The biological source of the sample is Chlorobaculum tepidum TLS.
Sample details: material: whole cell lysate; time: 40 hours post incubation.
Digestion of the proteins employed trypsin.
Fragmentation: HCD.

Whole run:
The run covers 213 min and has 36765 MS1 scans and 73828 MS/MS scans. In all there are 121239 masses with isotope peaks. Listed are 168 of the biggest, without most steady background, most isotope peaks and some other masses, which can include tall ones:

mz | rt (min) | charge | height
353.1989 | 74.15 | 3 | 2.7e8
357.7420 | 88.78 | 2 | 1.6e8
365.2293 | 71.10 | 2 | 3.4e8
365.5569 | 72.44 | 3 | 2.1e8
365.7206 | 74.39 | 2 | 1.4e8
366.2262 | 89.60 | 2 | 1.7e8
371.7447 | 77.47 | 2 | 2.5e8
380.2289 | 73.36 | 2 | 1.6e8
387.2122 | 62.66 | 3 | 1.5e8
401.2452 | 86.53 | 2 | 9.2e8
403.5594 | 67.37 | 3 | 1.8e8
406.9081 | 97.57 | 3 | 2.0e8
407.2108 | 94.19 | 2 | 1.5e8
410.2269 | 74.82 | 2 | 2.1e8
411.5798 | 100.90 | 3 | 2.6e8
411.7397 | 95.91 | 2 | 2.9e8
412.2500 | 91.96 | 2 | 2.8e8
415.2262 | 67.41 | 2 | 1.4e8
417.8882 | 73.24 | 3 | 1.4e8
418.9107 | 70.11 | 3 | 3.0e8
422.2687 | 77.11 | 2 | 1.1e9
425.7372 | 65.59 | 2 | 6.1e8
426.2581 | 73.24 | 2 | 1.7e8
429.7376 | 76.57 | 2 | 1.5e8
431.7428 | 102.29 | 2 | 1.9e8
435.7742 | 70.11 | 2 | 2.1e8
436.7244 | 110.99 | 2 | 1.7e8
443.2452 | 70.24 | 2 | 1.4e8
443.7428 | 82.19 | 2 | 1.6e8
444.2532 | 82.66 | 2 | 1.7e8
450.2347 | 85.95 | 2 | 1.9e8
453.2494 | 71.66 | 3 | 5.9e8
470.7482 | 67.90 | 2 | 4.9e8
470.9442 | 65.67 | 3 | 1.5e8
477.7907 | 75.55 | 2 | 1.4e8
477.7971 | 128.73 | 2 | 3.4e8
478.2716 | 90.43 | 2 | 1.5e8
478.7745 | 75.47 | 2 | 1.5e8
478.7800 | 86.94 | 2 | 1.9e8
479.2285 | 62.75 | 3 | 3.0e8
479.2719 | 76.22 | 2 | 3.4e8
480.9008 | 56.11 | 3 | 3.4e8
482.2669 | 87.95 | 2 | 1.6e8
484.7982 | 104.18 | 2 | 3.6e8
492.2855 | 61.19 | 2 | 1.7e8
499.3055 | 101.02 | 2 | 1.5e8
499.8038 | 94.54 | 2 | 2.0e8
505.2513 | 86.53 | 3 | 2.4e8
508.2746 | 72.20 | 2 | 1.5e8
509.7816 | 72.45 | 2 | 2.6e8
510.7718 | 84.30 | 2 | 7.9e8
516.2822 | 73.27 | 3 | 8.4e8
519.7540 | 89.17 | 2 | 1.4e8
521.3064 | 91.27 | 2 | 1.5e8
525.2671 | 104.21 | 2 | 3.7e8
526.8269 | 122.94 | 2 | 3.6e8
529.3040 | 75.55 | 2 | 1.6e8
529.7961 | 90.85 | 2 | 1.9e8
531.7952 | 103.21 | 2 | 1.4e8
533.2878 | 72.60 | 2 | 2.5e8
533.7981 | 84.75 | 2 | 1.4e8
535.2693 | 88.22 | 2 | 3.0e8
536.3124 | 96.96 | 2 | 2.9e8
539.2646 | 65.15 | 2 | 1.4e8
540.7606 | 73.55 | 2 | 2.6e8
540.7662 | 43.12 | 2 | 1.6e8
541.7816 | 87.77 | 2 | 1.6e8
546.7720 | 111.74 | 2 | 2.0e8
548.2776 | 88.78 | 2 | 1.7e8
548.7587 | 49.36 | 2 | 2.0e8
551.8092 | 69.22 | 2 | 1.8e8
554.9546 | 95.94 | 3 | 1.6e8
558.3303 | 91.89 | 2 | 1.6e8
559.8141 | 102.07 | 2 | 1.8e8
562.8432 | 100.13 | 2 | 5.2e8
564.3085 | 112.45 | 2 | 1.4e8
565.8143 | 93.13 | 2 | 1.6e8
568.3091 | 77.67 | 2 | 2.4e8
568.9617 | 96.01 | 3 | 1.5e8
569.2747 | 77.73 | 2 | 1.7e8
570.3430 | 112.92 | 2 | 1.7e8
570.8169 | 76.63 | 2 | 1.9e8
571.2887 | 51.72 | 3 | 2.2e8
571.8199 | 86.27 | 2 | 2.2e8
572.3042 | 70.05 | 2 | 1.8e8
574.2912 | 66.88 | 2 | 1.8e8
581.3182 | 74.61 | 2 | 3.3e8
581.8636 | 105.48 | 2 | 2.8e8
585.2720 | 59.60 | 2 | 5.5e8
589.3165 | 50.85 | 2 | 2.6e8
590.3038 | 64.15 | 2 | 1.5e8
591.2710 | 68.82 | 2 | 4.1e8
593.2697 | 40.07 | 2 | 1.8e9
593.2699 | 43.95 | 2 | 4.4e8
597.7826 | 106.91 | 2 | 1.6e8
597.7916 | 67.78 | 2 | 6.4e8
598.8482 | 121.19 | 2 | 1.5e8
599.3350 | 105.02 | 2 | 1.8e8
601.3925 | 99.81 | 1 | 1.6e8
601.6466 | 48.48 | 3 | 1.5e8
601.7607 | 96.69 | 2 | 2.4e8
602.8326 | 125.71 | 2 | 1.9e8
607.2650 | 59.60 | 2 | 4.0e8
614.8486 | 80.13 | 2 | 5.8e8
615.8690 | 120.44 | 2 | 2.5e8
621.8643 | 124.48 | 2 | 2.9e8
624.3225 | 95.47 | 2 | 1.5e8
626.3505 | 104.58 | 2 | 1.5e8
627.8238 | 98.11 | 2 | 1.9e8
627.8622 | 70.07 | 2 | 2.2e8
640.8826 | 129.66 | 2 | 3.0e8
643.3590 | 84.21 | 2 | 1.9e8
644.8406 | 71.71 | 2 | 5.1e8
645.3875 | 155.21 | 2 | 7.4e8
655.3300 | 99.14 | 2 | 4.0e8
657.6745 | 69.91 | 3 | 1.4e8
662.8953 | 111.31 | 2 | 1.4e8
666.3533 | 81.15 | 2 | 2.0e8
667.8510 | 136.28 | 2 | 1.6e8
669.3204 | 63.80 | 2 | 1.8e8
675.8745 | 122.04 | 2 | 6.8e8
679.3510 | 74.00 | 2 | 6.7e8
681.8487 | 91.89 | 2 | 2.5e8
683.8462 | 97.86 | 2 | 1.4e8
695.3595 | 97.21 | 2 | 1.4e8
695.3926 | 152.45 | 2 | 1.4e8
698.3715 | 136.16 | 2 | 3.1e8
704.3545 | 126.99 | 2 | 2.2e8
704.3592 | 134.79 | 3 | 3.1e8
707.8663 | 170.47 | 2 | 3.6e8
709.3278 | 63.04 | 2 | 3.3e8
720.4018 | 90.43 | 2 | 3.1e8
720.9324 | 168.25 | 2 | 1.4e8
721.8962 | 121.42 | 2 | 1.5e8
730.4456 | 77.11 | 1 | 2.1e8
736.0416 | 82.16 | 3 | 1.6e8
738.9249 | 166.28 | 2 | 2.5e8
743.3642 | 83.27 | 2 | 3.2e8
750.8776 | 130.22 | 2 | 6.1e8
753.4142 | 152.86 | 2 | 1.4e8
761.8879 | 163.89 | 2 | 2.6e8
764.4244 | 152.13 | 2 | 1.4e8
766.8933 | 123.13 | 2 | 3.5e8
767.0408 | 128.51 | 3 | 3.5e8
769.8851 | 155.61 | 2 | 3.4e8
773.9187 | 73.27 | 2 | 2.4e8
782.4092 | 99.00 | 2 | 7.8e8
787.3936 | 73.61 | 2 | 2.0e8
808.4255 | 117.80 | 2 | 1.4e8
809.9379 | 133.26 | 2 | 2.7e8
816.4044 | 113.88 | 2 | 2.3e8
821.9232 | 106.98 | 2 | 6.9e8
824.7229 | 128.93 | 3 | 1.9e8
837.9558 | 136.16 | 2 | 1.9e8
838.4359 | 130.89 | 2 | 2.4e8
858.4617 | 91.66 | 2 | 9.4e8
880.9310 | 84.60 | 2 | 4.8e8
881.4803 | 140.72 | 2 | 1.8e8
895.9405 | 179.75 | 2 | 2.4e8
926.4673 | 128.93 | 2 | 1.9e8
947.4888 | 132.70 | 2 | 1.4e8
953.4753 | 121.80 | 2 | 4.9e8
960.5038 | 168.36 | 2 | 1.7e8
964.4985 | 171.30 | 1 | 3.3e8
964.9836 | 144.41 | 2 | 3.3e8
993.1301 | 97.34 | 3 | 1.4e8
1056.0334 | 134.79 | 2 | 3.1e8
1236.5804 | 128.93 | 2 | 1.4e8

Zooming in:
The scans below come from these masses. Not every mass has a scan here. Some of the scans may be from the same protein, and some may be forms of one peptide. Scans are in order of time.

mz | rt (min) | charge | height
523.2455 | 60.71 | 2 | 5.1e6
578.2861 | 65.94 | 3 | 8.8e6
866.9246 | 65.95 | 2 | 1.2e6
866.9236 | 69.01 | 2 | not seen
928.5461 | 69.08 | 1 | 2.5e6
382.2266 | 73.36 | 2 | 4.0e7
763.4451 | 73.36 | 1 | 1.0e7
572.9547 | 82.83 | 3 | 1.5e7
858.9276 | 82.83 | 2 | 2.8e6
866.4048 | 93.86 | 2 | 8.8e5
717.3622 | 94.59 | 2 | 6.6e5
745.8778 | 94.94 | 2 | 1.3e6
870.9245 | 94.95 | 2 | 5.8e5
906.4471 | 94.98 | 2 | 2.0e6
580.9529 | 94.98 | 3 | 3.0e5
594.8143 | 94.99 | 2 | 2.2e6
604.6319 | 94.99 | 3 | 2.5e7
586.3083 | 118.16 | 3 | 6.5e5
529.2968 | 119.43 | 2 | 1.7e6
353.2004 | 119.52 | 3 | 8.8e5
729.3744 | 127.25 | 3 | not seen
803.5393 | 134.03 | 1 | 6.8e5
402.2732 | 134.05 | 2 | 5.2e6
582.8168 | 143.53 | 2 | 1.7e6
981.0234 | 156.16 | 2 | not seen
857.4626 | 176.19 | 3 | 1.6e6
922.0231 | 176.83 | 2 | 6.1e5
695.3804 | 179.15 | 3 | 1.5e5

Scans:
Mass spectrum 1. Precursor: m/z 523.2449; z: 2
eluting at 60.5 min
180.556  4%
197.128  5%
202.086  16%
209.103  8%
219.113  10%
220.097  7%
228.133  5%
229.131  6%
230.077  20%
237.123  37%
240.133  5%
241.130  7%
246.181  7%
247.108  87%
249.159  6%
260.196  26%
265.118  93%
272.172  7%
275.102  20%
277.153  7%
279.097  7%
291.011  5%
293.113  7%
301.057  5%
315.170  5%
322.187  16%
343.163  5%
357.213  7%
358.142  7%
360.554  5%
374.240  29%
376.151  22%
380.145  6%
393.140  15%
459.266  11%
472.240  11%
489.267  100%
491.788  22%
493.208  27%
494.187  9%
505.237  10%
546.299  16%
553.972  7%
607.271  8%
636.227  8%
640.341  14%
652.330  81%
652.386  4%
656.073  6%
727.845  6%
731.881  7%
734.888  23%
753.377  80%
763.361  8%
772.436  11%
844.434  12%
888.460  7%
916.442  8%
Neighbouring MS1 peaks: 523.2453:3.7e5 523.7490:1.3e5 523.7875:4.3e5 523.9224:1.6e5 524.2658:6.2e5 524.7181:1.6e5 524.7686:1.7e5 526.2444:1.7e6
Labelled peaks:
260.196 → y2 +LK
374.240 → y3 +N
489.267 → y4 +D
652.330 → y5 +Y
753.377 → y6 +T
916.442 → y7 +Y
293.113 → b2 +EY
357.213 → y3-NH3
472.240 → y4-NH3
275.102 → b2-H2O
376.151 → b3-H2O
265.118 → a2
228.133 → internal NL
230.077 → internal DN
279.097 → internal YD
343.163 → internal DNL
380.145 → internal TYD
393.140 → internal YDN
494.187 → internal TYDN
Top hit: EYTYDNLK
Confidence: very high, 99%
Protein: Phosphoglucomutase/phosphomannomutase family protein (CT0279, Q8KFP3)

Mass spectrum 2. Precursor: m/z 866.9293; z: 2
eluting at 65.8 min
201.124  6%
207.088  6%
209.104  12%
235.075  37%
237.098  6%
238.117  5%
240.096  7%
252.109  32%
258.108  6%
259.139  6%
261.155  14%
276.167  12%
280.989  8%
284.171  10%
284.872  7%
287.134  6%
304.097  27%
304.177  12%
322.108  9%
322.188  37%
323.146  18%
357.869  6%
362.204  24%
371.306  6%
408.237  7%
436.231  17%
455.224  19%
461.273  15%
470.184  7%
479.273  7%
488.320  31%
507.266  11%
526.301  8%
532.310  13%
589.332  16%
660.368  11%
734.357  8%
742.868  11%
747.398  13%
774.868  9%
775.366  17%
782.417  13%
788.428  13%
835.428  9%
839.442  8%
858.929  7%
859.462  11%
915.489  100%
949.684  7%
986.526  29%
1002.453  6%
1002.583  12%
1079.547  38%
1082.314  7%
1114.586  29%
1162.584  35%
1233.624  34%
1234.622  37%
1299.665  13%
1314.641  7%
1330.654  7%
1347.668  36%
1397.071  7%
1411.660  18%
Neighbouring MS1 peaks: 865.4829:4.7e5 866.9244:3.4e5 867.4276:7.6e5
Labelled peaks:
276.167 → y2 +TR
488.320 → y4 +IV
788.428 → y7 +GQD
859.462 → y8 +A
1079.547 → y10 +YG
1411.660 → y13 +NAM[Oxidation]
774.868 → y14^2+ +H
322.188 → b3 +IAH
436.231 → b4 +N
507.266 → b5 +A
1002.453 → b10
259.139 → y2-NH3
1162.584 → y11-CH4SO
1233.624 → y12-CH4SO
1347.668 → y13-CH4SO
742.868 → y14-CH4SO^2+
304.177 → b3-H2O
408.237 → a4
479.273 → a5
323.146 → internal AHN
470.184 → internal HNAM[Oxidation]
775.366 → y14^2+ 13C
1234.622 → y12-CH4SO 13C
Top hit: IAHNAM[Oxidation]YGAGQDIVTR
Confidence: very high, 99%
Protein: Phosphoglucomutase/phosphomannomutase family protein (CT0279, Q8KFP3)

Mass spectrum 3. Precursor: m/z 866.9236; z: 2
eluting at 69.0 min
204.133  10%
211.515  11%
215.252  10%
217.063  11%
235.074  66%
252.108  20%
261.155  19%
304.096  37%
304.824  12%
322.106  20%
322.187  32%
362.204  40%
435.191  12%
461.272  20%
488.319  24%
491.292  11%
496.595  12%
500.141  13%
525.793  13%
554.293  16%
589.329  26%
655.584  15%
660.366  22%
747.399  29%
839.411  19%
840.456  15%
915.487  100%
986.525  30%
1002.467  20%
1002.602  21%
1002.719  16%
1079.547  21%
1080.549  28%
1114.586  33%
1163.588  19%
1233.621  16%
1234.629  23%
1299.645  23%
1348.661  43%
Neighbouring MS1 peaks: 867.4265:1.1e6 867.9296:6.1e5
Same precursor as scan 2, but 3 min later. Shared peaks include that scan's b3, y4 and y10.
Labelled peaks:
488.319 → y4
1079.547 → y10
322.187 → b3 +IAH
1233.621 → y12-CH4SO
1234.629 → y12-CH4SO 13C
Top hit: IAHNAM[Oxidation]YGAGQDIVTR
Confidence: low, 60%
Protein: Phosphoglucomutase/phosphomannomutase family protein (CT0279, Q8KFP3), if the peptide is right

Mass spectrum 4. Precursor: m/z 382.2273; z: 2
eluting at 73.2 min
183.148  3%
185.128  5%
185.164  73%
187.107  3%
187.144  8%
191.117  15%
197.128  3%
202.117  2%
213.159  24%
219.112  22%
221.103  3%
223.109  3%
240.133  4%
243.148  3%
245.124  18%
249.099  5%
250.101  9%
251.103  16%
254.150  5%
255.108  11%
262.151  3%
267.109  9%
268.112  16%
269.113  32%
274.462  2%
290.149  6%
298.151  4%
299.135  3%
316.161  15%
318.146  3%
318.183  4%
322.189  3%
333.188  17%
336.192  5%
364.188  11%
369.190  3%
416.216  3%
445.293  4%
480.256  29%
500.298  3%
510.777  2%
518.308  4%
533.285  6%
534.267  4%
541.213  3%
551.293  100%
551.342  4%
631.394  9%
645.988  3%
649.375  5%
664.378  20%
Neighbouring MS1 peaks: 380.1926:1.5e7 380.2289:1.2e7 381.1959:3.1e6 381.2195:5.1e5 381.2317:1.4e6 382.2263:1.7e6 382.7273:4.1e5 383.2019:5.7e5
Labelled peaks:
262.151 → y2 +SR
333.188 → y3 +A
480.256 → y4 +F
551.293 → y5 +A
664.378 → y6 +L
213.159 → b2 +VL
245.124 → y2-NH3
316.161 → y3-NH3
533.285 → y5-H2O
534.267 → y5-NH3
185.164 → a2
185.128 → internal LA
191.117 → internal AF-CO
219.112 → internal AF
290.149 → internal AFA
Top hit: VLAFASR
Confidence: very high, 99%
Protein: Phosphoglucomutase/phosphomannomutase family protein (CT0279, Q8KFP3)

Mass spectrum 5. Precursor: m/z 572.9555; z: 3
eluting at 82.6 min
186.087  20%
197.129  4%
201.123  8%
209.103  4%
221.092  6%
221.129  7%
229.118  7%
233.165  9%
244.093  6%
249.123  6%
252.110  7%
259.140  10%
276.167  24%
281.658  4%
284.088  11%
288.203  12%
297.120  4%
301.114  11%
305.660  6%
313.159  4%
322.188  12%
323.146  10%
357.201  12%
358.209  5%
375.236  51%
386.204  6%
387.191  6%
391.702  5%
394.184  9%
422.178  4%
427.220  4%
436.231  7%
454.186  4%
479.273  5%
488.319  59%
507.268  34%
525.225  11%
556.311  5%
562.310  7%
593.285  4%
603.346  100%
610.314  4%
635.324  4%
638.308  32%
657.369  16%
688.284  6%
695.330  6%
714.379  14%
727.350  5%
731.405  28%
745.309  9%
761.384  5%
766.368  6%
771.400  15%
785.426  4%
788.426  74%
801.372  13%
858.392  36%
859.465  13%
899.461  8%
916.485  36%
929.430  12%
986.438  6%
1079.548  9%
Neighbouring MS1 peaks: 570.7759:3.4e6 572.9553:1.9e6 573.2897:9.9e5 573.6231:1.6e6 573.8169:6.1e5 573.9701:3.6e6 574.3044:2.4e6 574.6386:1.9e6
Compared with scan 2, the neutral mass is about 16.00 Da lighter. Recurring here: that scan's b3, b4, b5, y2, y4, y7, y8 and y10.
Labelled peaks:
276.167 → y2 +TR
375.236 → y3 +V
488.319 → y4 +I
603.346 → y5 +D
731.405 → y6 +Q
788.426 → y7 +G
859.465 → y8 +A
916.485 → y9 +G
1079.548 → y10 +Y
322.188 → b3 +IAH
436.231 → b4 +N
507.268 → b5 +A
638.308 → b6 +M
801.372 → b7 +Y
858.392 → b8 +G
929.430 → b9 +A
259.140 → y2-NH3
358.209 → y3-NH3
714.379 → y6-NH3
357.201 → y6-H2O^2+
771.400 → y7-NH3
386.204 → y7-NH3^2+
899.461 → y9-NH3
479.273 → a5
610.314 → a6
186.087 → internal NA
201.123 → internal VT
209.103 → internal AH
221.092 → internal YG
229.118 → internal DI
244.093 → internal QD
252.110 → internal HN
301.114 → internal GQD
323.146 → internal AHN
394.184 → internal AHNA
454.186 → internal HNAM
Top hit: IAHNAMYGAGQDIVTR
Confidence: very high, 99%
Protein: Phosphoglucomutase/phosphomannomutase family protein (CT0279, Q8KFP3)

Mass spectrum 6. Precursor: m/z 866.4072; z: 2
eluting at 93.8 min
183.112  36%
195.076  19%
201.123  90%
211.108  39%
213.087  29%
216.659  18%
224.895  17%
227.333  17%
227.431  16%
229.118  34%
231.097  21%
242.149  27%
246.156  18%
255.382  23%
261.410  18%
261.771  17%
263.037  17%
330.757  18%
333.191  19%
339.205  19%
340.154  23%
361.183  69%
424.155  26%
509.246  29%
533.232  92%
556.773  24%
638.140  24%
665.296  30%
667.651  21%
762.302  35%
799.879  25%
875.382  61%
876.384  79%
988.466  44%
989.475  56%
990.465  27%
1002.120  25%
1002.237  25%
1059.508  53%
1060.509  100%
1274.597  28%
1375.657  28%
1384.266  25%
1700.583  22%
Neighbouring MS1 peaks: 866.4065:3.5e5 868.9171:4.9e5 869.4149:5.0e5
Labelled peaks:
361.183 → y3 +ADR
533.232 → y5 +GD
762.302 → y7 +ND
875.382 → y8 +I
988.466 → y9 +I
1059.508 → y10 +A
229.118 → b2 +EV
211.108 → b2-H2O
340.154 → b3-H2O
201.123 → a2
Top hit: EVETDVAIINDGDADR
Confidence: high, 90%
Protein: Phosphoglucomutase/phosphomannomutase family protein (CT0279, Q8KFP3)

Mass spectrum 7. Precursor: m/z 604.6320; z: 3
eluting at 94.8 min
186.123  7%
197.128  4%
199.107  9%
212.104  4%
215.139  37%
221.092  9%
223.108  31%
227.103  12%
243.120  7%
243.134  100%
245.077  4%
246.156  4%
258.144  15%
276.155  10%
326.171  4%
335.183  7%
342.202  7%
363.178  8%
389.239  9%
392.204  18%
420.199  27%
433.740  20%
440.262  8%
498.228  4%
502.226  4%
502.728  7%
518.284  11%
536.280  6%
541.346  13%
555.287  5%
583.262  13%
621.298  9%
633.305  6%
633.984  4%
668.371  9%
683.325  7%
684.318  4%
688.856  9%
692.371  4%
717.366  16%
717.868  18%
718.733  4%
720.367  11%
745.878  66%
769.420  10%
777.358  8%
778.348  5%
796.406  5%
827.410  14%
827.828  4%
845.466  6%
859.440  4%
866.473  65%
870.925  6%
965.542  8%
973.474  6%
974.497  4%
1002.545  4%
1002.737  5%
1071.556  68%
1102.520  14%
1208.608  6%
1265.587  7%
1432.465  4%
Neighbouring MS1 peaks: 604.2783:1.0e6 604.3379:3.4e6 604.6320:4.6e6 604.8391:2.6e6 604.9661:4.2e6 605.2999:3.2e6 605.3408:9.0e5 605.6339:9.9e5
Labelled peaks:
276.155 → y2 +EK
389.239 → y3 +I
518.284 → y4 +E
633.305 → y5 +D
845.466 → y7 +VI
974.497 → y8 +E
1071.556 → y9 +P
536.280 → y9^2+
1208.608 → y10 +H
688.856 → y12^2+ +PA
717.366 → y13^2+ +G
745.878 → y14^2+ +G
827.410 → y15^2+ +Y
870.925 → y16^2+ +S
258.144 → y2-H2O
212.104 → internal GGP
326.171 → internal PEV
342.202 → internal EVI
363.178 → internal GPAH
683.325 → internal PEVIDE
717.868 → y13^2+ 13C
Top hit: ASYGGPAHPEVIDEIEK
Confidence: very high, 99%
Protein: Phosphoglucomutase/phosphomannomutase family protein (CT0279, Q8KFP3)

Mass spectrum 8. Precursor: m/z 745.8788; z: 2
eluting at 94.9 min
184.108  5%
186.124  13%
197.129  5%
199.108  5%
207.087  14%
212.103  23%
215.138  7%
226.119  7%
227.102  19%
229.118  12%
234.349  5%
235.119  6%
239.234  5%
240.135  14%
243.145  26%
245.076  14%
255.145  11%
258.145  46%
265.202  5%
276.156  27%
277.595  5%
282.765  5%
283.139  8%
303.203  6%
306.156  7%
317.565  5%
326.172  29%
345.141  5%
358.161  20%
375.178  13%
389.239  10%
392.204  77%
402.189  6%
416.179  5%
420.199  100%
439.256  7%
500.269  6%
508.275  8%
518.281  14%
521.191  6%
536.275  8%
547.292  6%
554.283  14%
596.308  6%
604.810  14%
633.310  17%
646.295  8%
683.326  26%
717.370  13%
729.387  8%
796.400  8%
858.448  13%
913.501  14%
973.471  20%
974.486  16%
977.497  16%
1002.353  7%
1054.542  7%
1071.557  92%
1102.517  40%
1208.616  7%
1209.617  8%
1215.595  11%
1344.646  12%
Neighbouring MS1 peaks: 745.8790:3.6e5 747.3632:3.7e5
Relative to scan 7, this peptide measures about 321.13 Da lighter. The peaks in common include scan 7's y2, y3, y4, y5, y9, y10 and y13^2+.
Labelled peaks:
276.156 → y2 +EK
389.239 → y3 +I
518.281 → y4 +E
633.310 → y5 +D
1071.557 → y9
1208.616 → y10 +H
604.810 → y10^2+
717.370 → y13^2+ +GPA
212.103 → b3 +GGP
283.139 → b4 +A
420.199 → b5 +H
646.295 → b7 +PE
858.448 → b9 +VI
973.471 → b10 +D
1102.517 → b11 +E
1215.595 → b12 +I
1344.646 → b13 +E
258.145 → y2-H2O
500.269 → y4-H2O
402.189 → b5-H2O
184.108 → a3
255.145 → a4
392.204 → a5
199.108 → internal PE-CO
226.119 → internal GPA
227.102 → internal PE
229.118 → internal EV
235.119 → internal HP
245.076 → internal DE
306.156 → internal PAH
326.172 → internal PEV
358.161 → internal IDE
439.256 → internal PEVI
554.283 → internal PEVID
683.326 → internal PEVIDE
1209.617 → y10 13C
Top hit: GGPAHPEVIDEIEK
Confidence: very high, 99%
Protein: Phosphoglucomutase/phosphomannomutase family protein (CT0279, Q8KFP3)

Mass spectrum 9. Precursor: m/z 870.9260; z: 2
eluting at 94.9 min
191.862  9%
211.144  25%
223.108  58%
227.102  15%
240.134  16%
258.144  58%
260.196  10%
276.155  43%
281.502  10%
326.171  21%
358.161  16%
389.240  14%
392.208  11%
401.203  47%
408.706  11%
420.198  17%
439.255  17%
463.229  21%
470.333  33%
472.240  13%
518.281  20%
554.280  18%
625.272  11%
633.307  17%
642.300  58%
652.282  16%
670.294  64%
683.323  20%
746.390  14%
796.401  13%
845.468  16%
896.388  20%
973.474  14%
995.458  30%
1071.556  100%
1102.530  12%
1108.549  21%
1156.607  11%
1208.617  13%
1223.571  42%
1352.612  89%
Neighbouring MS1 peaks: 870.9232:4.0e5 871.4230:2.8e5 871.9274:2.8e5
Compared with scan 7, this peptide measures about 71.04 Da lighter. Recurring here: scan 7's y2, y3, y4, y5, y7, y9 and y10.
Labelled peaks:
276.155 → y2 +EK
389.240 → y3 +I
518.281 → y4 +E
633.307 → y5 +D
746.390 → y6 +I
845.468 → y7 +V
1071.556 → y9 +PE
1208.617 → y10 +H
670.294 → b7
896.388 → b9 +PE
995.458 → b10 +V
1108.549 → b11 +I
1223.571 → b12 +D
1352.612 → b13 +E
258.144 → y2-H2O
652.282 → b7-H2O
223.108 → a2
642.300 → a7
227.102 → internal PE
326.171 → internal PEV
358.161 → internal IDE
439.255 → internal PEVI
463.229 → internal HPEV
554.280 → internal PEVID
683.323 → internal PEVIDE
Top hit: SYGGPAHPEVIDEIEK
Confidence: very high, 99%
Protein: Phosphoglucomutase/phosphomannomutase family protein (CT0279, Q8KFP3)

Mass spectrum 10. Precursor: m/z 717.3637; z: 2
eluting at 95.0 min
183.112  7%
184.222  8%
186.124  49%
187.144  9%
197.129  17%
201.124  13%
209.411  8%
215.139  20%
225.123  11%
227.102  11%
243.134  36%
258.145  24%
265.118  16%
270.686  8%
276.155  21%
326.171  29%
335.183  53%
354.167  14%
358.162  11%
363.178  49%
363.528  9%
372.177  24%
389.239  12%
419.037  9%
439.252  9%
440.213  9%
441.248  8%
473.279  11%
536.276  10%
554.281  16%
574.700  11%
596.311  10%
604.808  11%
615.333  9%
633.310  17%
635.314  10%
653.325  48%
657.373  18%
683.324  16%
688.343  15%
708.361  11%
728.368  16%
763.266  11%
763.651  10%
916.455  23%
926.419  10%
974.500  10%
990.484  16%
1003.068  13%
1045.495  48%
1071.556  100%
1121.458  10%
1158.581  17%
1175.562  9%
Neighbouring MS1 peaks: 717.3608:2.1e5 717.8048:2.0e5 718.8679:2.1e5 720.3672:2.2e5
Relative to scan 8, this peptide measures about 57.03 Da lighter. The peaks in common include scan 8's y2, y3, y5, y9 and y10^2+. Moved by the same mass: scan 8's b5 to 363.178 (b4 here), b10 to 916.455 (b9 here), b11 to 1045.495 (b10 here), b12 to 1158.581 (b11 here).
Labelled peaks:
276.155 → y2 +EK
389.239 → y3 +I
633.310 → y5 +DE
974.500 → y8 +EVI
1071.556 → y9 +P
536.276 → y9^2+
604.808 → y10^2+ +H
363.178 → b4
688.343 → b7 +PEV
916.455 → b9 +ID
1045.495 → b10 +E
1158.581 → b11 +I
258.145 → y2-H2O
635.314 → b12-H2O^2+
335.183 → a4
708.361 → precursor-H2O^2+
326.171 → internal PEV
354.167 → internal EIE-H2O
358.162 → internal IDE
372.177 → internal EIE
439.252 → internal PEVI
554.281 → internal PEVID
683.324 → internal PEVIDE
Top hit: GPAHPEVIDEIEK
Confidence: very high, 99%
Protein: Phosphoglucomutase/phosphomannomutase family protein (CT0279, Q8KFP3)

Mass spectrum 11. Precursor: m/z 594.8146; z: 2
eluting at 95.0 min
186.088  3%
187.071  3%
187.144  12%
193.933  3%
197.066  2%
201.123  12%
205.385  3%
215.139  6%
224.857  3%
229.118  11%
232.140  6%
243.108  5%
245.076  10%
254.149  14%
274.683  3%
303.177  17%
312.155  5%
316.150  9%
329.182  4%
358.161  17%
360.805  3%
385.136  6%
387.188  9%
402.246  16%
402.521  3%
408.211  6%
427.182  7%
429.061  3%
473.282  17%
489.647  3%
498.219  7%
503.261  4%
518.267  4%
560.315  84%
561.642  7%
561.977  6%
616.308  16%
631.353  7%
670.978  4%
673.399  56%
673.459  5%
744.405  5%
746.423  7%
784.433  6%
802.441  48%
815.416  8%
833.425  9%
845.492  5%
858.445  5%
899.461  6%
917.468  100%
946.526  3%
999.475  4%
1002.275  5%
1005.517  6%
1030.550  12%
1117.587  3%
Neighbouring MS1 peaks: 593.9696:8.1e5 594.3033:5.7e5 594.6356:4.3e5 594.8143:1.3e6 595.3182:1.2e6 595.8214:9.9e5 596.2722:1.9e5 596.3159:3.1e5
Labelled peaks:
232.140 → y2 +GR
303.177 → y3 +A
402.246 → y4 +V
473.282 → y5 +A
560.315 → y6 +S
673.399 → y7 +L
802.441 → y8 +E
917.468 → y9 +D
1030.550 → y10 +I
1117.587 → y11 +S
387.188 → b4
784.433 → y8-H2O
899.461 → y9-H2O
254.149 → b3-H2O
498.219 → b5-H2O
201.123 → internal SI
229.118 → internal ID
245.076 → internal DE
316.150 → internal SID
329.182 → internal SAVA
358.161 → internal IDE
Top hit: ASIDELSAVAGR
Confidence: very high, 99%
Protein: UvrABC system protein C (uvrC, Q8KBI0)

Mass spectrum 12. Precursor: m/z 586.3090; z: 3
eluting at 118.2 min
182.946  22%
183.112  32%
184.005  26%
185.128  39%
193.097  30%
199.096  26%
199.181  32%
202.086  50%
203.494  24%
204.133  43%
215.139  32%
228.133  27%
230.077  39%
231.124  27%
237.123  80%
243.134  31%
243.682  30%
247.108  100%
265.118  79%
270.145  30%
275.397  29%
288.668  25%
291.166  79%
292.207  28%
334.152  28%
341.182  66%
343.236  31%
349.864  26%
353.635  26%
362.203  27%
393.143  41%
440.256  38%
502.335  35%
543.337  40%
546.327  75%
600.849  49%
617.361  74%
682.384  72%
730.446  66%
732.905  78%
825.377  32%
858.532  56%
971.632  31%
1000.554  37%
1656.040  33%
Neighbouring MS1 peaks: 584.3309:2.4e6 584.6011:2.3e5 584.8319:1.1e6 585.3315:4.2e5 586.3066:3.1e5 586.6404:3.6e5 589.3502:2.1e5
Labelled peaks:
204.133 → y2 +GK
291.166 → y3 +S
362.203 → y4 +A
546.327 → y6 +AL
617.361 → y7 +A
730.446 → y8 +L
858.532 → y9 +K
971.632 → y10 +L
543.337 → y11^2+ +N
600.849 → y12^2+ +D
682.384 → y13^2+ +Y
732.905 → y14^2+ +T
265.118 → a2
185.128 → internal LA
228.133 → internal NL
230.077 → internal DN
393.143 → internal YDN
Top hit: EYTYDNLKLAALASGK
Confidence: very high, 99%
Protein: Phosphoglucomutase/phosphomannomutase family protein (CT0279, Q8KFP3)

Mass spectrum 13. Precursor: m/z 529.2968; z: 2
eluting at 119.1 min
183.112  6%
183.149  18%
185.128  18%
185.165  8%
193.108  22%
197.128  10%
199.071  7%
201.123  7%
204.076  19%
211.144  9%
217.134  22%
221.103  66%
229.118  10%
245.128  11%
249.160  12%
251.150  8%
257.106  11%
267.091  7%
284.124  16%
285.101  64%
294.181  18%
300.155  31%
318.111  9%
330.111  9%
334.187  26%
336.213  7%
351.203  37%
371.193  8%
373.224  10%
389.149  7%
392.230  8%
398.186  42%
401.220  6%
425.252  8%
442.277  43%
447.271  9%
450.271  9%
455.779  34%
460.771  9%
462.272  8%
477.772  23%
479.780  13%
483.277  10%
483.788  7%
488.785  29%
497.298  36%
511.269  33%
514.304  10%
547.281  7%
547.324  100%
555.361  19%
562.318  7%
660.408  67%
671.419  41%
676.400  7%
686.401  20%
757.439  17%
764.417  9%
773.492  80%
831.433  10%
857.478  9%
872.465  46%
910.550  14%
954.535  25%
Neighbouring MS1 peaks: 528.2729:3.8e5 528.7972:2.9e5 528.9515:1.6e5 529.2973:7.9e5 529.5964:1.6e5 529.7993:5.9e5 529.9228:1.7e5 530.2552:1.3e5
Labelled peaks:
294.181 → y2 +FK
351.203 → y3 +G
450.271 → y4 +V
547.324 → y5 +P
660.408 → y6 +L
773.492 → y7 +L
910.550 → y8 +H
455.779 → y8^2+
285.101 → b2 +M[Oxidation]H
398.186 → b3 +L
511.269 → b4 +L
764.417 → b7 +PVG
221.103 → b2-CH4SO
267.091 → b2-H2O
334.187 → b3-CH4SO
447.271 → b4-CH4SO
257.106 → a2
483.277 → a4
497.298 → precursor-CH4SO^2+
183.149 → internal LP-CO
197.128 → internal PV
211.144 → internal LP
251.150 → internal HL
401.220 → internal PVGF
Top hit: M[Oxidation]HLLPVGFK
Confidence: very high, 99%
Protein: Phosphoglucomutase/phosphomannomutase family protein (CT0279, Q8KFP3)
Likely also present: AIDAMIPIGR, 2+, precursor 528.80. Ions: b2 185.128, b3 300.155, b4 371.193, y4 442.277, y5 555.361, y6 686.401, y7 757.439, y8 872.465

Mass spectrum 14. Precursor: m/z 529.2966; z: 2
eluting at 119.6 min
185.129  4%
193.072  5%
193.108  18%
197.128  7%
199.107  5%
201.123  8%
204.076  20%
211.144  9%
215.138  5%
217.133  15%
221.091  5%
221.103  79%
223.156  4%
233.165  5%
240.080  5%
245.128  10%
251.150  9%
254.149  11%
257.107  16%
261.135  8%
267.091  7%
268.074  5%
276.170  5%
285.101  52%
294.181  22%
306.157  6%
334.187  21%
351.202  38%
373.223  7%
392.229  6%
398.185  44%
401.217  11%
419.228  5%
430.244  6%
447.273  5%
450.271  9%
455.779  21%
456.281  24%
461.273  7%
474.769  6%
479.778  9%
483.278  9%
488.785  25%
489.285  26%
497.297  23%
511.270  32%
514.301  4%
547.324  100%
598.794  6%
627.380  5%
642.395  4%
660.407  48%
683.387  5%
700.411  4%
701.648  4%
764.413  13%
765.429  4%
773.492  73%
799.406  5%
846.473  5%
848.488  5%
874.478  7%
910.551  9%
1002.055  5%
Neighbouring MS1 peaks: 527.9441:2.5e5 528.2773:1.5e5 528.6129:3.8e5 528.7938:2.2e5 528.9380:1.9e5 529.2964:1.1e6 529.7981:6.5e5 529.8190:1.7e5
The same precursor as scan 13. Recurring here: that scan's y2, y3, y4, y5, y6, y7, y8 and y8^2+.
Labelled peaks:
294.181 → y2 +FK
351.202 → y3 +G
450.271 → y4 +V
547.324 → y5 +P
660.407 → y6 +L
773.492 → y7 +L
910.551 → y8 +H
455.779 → y8^2+
285.101 → b2 +M[Oxidation]H
398.185 → b3 +L
511.270 → b4 +L
764.413 → b7 +PVG
276.170 → y2-H2O
221.103 → b2-CH4SO
267.091 → b2-H2O
334.187 → b3-CH4SO
447.273 → b4-CH4SO
700.411 → b7-CH4SO
257.107 → a2
483.278 → a4
497.297 → precursor-CH4SO^2+
197.128 → internal PV
211.144 → internal LP
223.156 → internal HL-CO
251.150 → internal HL
254.149 → internal PVG
401.217 → internal PVGF
456.281 → y8^2+ 13C
Top hit: M[Oxidation]HLLPVGFK
Confidence: very high, 99%
Protein: Phosphoglucomutase/phosphomannomutase family protein (CT0279, Q8KFP3)

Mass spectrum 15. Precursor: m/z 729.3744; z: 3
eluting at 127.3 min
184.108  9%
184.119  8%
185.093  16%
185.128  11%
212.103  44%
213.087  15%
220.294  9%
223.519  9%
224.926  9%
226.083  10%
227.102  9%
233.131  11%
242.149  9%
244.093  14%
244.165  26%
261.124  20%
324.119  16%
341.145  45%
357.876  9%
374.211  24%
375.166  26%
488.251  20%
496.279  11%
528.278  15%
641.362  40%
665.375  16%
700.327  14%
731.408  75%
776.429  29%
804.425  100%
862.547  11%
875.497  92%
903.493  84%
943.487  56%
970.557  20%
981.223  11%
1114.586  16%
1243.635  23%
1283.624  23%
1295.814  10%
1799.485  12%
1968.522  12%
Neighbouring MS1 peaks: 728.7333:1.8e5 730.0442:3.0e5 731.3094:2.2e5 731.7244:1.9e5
Labelled peaks:
244.165 → y2 +PK
731.408 → y6
943.487 → y8 +PD
1283.624 → y11 +PNE
528.278 → b4
641.362 → b5 +I
804.425 → b6 +Y
903.493 → b7 +V
1114.586 → b9 +PN
1243.635 → b10 +E
776.429 → a6
875.497 → a7
184.108 → internal PN-CO
185.093 → internal PD-CO
212.103 → internal PN
213.087 → internal PD
226.083 → internal NE-H2O
227.102 → internal EP
244.093 → internal NE
261.124 → internal PY
341.145 → internal PNE
375.166 → internal PYN
488.251 → internal PYNL
700.327 → internal PDPYNL
Top hit: RLEEIYVPNEPDPYNLPK
Confidence: high, 90%
Protein: UvrABC system protein C (uvrC, Q8KBI0)

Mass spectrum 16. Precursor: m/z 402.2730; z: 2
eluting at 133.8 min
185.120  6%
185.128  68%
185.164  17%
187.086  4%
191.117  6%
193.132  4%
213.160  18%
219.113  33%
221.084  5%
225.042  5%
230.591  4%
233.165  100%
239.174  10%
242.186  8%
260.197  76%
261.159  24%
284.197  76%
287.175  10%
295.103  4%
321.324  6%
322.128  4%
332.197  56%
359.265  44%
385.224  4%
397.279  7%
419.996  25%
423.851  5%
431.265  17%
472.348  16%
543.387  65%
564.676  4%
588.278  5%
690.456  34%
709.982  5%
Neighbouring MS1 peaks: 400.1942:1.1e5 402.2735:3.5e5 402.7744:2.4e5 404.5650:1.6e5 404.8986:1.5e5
Labelled peaks:
260.197 → y2 +LK
359.265 → y3 +V
472.348 → y4 +I
543.387 → y5 +A
690.456 → y6 +F
261.159 → b2 +LF
332.197 → b3 +A
242.186 → y2-H2O
233.165 → a2
185.128 → internal AI
185.164 → internal IV-CO
191.117 → internal FA-CO
213.160 → internal IV
219.113 → internal FA
284.197 → internal AIV
397.279 → internal AIVL
431.265 → internal FAIV
Top hit: LFAIVLK
Confidence: very high, 99%
Protein: Phosphoglucomutase/phosphomannomutase family protein (CT0279, Q8KFP3)

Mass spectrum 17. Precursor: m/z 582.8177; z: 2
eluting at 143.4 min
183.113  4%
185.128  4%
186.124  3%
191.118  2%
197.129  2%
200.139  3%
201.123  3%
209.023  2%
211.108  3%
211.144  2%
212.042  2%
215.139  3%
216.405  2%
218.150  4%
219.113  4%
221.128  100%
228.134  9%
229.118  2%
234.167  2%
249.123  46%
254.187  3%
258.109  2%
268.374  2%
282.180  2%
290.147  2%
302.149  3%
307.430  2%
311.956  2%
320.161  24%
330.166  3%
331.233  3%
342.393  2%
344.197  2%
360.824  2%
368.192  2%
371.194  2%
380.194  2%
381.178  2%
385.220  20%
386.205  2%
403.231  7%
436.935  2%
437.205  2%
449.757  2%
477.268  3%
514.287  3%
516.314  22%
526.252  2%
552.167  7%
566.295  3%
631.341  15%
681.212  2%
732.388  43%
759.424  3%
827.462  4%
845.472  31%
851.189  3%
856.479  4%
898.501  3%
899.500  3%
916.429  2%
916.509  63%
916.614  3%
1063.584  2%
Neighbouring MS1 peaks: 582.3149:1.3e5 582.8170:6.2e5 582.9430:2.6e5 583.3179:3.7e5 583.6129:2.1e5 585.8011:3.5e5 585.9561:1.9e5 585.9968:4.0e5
Labelled peaks:
290.147 → y2 +DR
403.231 → y3 +I
516.314 → y4 +I
631.341 → y5 +D
732.388 → y6 +T
845.472 → y7 +L
916.509 → y8 +A
1063.584 → y9 +F
249.123 → b2 +TF
320.161 → b3 +A
385.220 → y3-H2O
386.205 → y3-NH3
827.462 → y7-H2O
898.501 → y8-H2O
449.757 → y8-H2O^2+
302.149 → b3-H2O
221.128 → a2
185.128 → internal AL
191.118 → internal FA-CO
197.129 → internal LT-H2O
201.123 → internal DI-CO
215.139 → internal LT
219.113 → internal FA
229.118 → internal DI
330.166 → internal LTD
Top hit: TFALTDIIDR
Confidence: very high, 99%
Protein: Phosphoglucomutase/phosphomannomutase family protein (CT0279, Q8KFP3)

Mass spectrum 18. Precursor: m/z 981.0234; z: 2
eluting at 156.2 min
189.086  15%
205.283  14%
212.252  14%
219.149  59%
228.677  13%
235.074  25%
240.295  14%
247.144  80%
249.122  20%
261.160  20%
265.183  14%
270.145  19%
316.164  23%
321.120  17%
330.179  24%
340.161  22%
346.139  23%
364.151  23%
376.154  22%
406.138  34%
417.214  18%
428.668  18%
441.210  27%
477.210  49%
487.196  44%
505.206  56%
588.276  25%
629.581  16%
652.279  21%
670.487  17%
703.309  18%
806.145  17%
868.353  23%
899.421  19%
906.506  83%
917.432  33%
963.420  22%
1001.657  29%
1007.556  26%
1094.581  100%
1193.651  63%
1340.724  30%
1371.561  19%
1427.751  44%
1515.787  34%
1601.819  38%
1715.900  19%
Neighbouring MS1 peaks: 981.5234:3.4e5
Labelled peaks:
906.506 → y8
1007.556 → y9 +T
1094.581 → y10 +S
1193.651 → y11 +V
1340.724 → y12 +F
1427.751 → y13 +S
1601.819 → y15 +SS
247.144 → b2 +VF
219.149 → a2
270.145 → internal TPA
Top hit: VFLSSSFVSTPAVSLYTR
Confidence: high, 90%
Protein: Phosphoglucomutase/phosphomannomutase family protein (CT0279, Q8KFP3)

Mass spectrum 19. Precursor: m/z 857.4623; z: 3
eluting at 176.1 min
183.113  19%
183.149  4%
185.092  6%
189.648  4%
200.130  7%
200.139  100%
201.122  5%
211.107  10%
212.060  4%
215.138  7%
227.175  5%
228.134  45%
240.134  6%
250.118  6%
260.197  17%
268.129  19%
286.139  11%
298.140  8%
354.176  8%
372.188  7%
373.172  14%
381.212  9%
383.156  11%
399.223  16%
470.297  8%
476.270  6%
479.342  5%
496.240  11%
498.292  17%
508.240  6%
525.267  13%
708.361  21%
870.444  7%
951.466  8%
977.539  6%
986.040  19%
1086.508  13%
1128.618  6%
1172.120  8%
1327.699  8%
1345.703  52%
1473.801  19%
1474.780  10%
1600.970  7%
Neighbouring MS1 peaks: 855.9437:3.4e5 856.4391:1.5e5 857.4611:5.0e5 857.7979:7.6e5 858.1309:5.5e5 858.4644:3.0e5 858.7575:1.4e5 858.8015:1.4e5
Labelled peaks:
260.197 → y2 +IK
476.270 → y4 +TD
708.361 → y6 +TM
1345.703 → y12
1473.801 → y13 +K
986.040 → y18^2+
1128.618 → y21^2+ +GID
1172.120 → y22^2+ +S
228.134 → b2 +NL
372.188 → b4 +SG
1327.699 → y12-H2O
977.539 → y18-NH3^2+
211.107 → b2-NH3
298.140 → b3-NH3
354.176 → b4-H2O
200.139 → a2
183.113 → internal LS-H2O
185.092 → internal PS
201.122 → internal LS
215.138 → internal TL
227.175 → internal LI
286.139 → internal GID
373.172 → internal SGID
399.223 → internal PSTL
498.292 → internal PSTLV
525.267 → internal PAENL
Top hit: NLSGIDPSTLVKPAENLITMTDIK
Confidence: high, 90%
Protein: Phosphoglucomutase/phosphomannomutase family protein (CT0279, Q8KFP3)

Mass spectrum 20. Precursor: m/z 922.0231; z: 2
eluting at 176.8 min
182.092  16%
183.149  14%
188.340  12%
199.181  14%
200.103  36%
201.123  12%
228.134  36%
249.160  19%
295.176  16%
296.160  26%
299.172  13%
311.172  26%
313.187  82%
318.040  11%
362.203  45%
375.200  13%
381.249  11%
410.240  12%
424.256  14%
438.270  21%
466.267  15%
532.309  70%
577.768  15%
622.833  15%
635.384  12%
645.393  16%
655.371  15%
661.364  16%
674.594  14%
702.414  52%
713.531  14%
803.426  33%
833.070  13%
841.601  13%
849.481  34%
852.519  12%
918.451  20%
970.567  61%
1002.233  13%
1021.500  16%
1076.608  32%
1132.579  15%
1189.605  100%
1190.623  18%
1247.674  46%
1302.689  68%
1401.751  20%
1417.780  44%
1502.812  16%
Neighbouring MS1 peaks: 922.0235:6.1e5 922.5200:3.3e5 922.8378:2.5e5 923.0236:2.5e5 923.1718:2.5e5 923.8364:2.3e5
Labelled peaks:
362.203 → y4
532.309 → y6 +GL
645.393 → y7 +L
702.414 → y8 +G
849.481 → y9 +F
1076.608 → y12 +GGL
1247.674 → y14 +GN
1417.780 → y16 +GL
200.103 → b2 +QA
313.187 → b3 +L
182.092 → b2-H2O
295.176 → b3-H2O
296.160 → b3-NH3
466.267 → b5-NH3
635.384 → b7-H2O
299.172 → internal GLGA
Top hit: QALLGLGNGGLFGLGLGASK
Confidence: very high, 99%
Protein: Probable peptidoglycan glycosyltransferase FtsW (ftsW, Q8KGD3)
Likely also present: IGGLTVLGTIDVISEAER, 2+, precursor 922.01. Ions: b3 228.134, y3 375.200, y7 803.426, y8 918.451, y10 1132.579, y11 1189.605, y12 1302.689, y13 1401.751, y14 1502.812

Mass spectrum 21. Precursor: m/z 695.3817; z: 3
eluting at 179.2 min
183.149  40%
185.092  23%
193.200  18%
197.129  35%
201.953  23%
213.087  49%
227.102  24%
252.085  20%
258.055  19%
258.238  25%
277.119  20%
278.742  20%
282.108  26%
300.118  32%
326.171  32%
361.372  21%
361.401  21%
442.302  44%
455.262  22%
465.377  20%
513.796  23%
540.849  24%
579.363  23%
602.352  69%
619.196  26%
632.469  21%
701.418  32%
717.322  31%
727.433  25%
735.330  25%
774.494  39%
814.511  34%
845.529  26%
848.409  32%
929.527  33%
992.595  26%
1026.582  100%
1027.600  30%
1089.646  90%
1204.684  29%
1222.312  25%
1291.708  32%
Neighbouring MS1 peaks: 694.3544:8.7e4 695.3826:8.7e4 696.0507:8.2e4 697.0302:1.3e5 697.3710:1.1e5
Labelled peaks:
602.352 → y6
701.418 → y7 +V
814.511 → y8 +L
929.527 → y9 +D
1026.582 → y10 +P
513.796 → y10^2+
735.330 → b8
848.409 → b9 +L
717.322 → b8-H2O
326.171 → internal LPD
Top hit: YGGSLAGELPLPDLVLIDGGK
Confidence: high, 90%
Protein: UvrABC system protein C (uvrC, Q8KBI0)

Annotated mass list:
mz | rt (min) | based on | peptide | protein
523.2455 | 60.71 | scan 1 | EYTYDNLK | Phosphoglucomutase/phosphomannomutase family protein (Q8KFP3)
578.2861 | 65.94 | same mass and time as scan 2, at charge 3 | IAHNAM[Oxidation]YGAGQDIVTR | Phosphoglucomutase/phosphomannomutase family protein (Q8KFP3)
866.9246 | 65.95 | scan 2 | IAHNAM[Oxidation]YGAGQDIVTR | Phosphoglucomutase/phosphomannomutase family protein (Q8KFP3)
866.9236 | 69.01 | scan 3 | IAHNAM[Oxidation]YGAGQDIVTR (uncertain) | Phosphoglucomutase/phosphomannomutase family protein (Q8KFP3), if the peptide is right
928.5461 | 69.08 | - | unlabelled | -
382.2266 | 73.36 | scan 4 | VLAFASR | Phosphoglucomutase/phosphomannomutase family protein (Q8KFP3)
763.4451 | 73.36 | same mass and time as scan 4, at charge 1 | VLAFASR | Phosphoglucomutase/phosphomannomutase family protein (Q8KFP3)
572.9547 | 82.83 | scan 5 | IAHNAMYGAGQDIVTR | Phosphoglucomutase/phosphomannomutase family protein (Q8KFP3)
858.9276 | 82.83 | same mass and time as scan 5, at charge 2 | IAHNAMYGAGQDIVTR | Phosphoglucomutase/phosphomannomutase family protein (Q8KFP3)
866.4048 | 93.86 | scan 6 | EVETDVAIINDGDADR | Phosphoglucomutase/phosphomannomutase family protein (Q8KFP3)
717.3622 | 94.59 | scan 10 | GPAHPEVIDEIEK | Phosphoglucomutase/phosphomannomutase family protein (Q8KFP3)
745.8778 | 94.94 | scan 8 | GGPAHPEVIDEIEK | Phosphoglucomutase/phosphomannomutase family protein (Q8KFP3)
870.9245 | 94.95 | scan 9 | SYGGPAHPEVIDEIEK | Phosphoglucomutase/phosphomannomutase family protein (Q8KFP3)
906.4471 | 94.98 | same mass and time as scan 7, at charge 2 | ASYGGPAHPEVIDEIEK | Phosphoglucomutase/phosphomannomutase family protein (Q8KFP3)
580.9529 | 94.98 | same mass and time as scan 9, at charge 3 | SYGGPAHPEVIDEIEK | Phosphoglucomutase/phosphomannomutase family protein (Q8KFP3)
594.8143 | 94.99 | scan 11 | ASIDELSAVAGR | uvrC
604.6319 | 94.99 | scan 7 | ASYGGPAHPEVIDEIEK | Phosphoglucomutase/phosphomannomutase family protein (Q8KFP3)
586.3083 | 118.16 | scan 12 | EYTYDNLKLAALASGK | Phosphoglucomutase/phosphomannomutase family protein (Q8KFP3)
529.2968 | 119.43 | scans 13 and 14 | M[Oxidation]HLLPVGFK | Phosphoglucomutase/phosphomannomutase family protein (Q8KFP3)
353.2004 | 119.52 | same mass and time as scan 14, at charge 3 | M[Oxidation]HLLPVGFK | Phosphoglucomutase/phosphomannomutase family protein (Q8KFP3)
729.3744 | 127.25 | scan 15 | RLEEIYVPNEPDPYNLPK | uvrC
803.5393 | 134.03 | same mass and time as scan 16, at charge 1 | LFAIVLK | Phosphoglucomutase/phosphomannomutase family protein (Q8KFP3)
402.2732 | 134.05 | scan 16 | LFAIVLK | Phosphoglucomutase/phosphomannomutase family protein (Q8KFP3)
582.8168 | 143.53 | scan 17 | TFALTDIIDR | Phosphoglucomutase/phosphomannomutase family protein (Q8KFP3)
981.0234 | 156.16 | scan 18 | VFLSSSFVSTPAVSLYTR | Phosphoglucomutase/phosphomannomutase family protein (Q8KFP3)
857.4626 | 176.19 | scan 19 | NLSGIDPSTLVKPAENLITMTDIK | Phosphoglucomutase/phosphomannomutase family protein (Q8KFP3)
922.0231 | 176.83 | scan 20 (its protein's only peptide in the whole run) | QALLGLGNGGLFGLGLGASK | ftsW (rests on one peptide)
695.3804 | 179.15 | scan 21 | YGGSLAGELPLPDLVLIDGGK | uvrC

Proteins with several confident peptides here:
- Scans 1, 2, 4, 5, 6, 7, 8, 9, 10, 12, 13, 14, 16, 17, 18 and 19: 14 peptides of Phosphoglucomutase/phosphomannomutase family protein (CT0279, Q8KFP3). These scans cover residues 17-32, 72-89, 115-155, 178-193, 232-247, 263-269, 284-293, 302-310 and 452-458 of its 460 residues. Scan 3 may belong here too.
- Scans 11, 15 and 21: 3 peptides of UvrABC system protein C (uvrC, Q8KBI0). These scans cover residues 474-494, 519-536 and 599-610 of its 626 residues.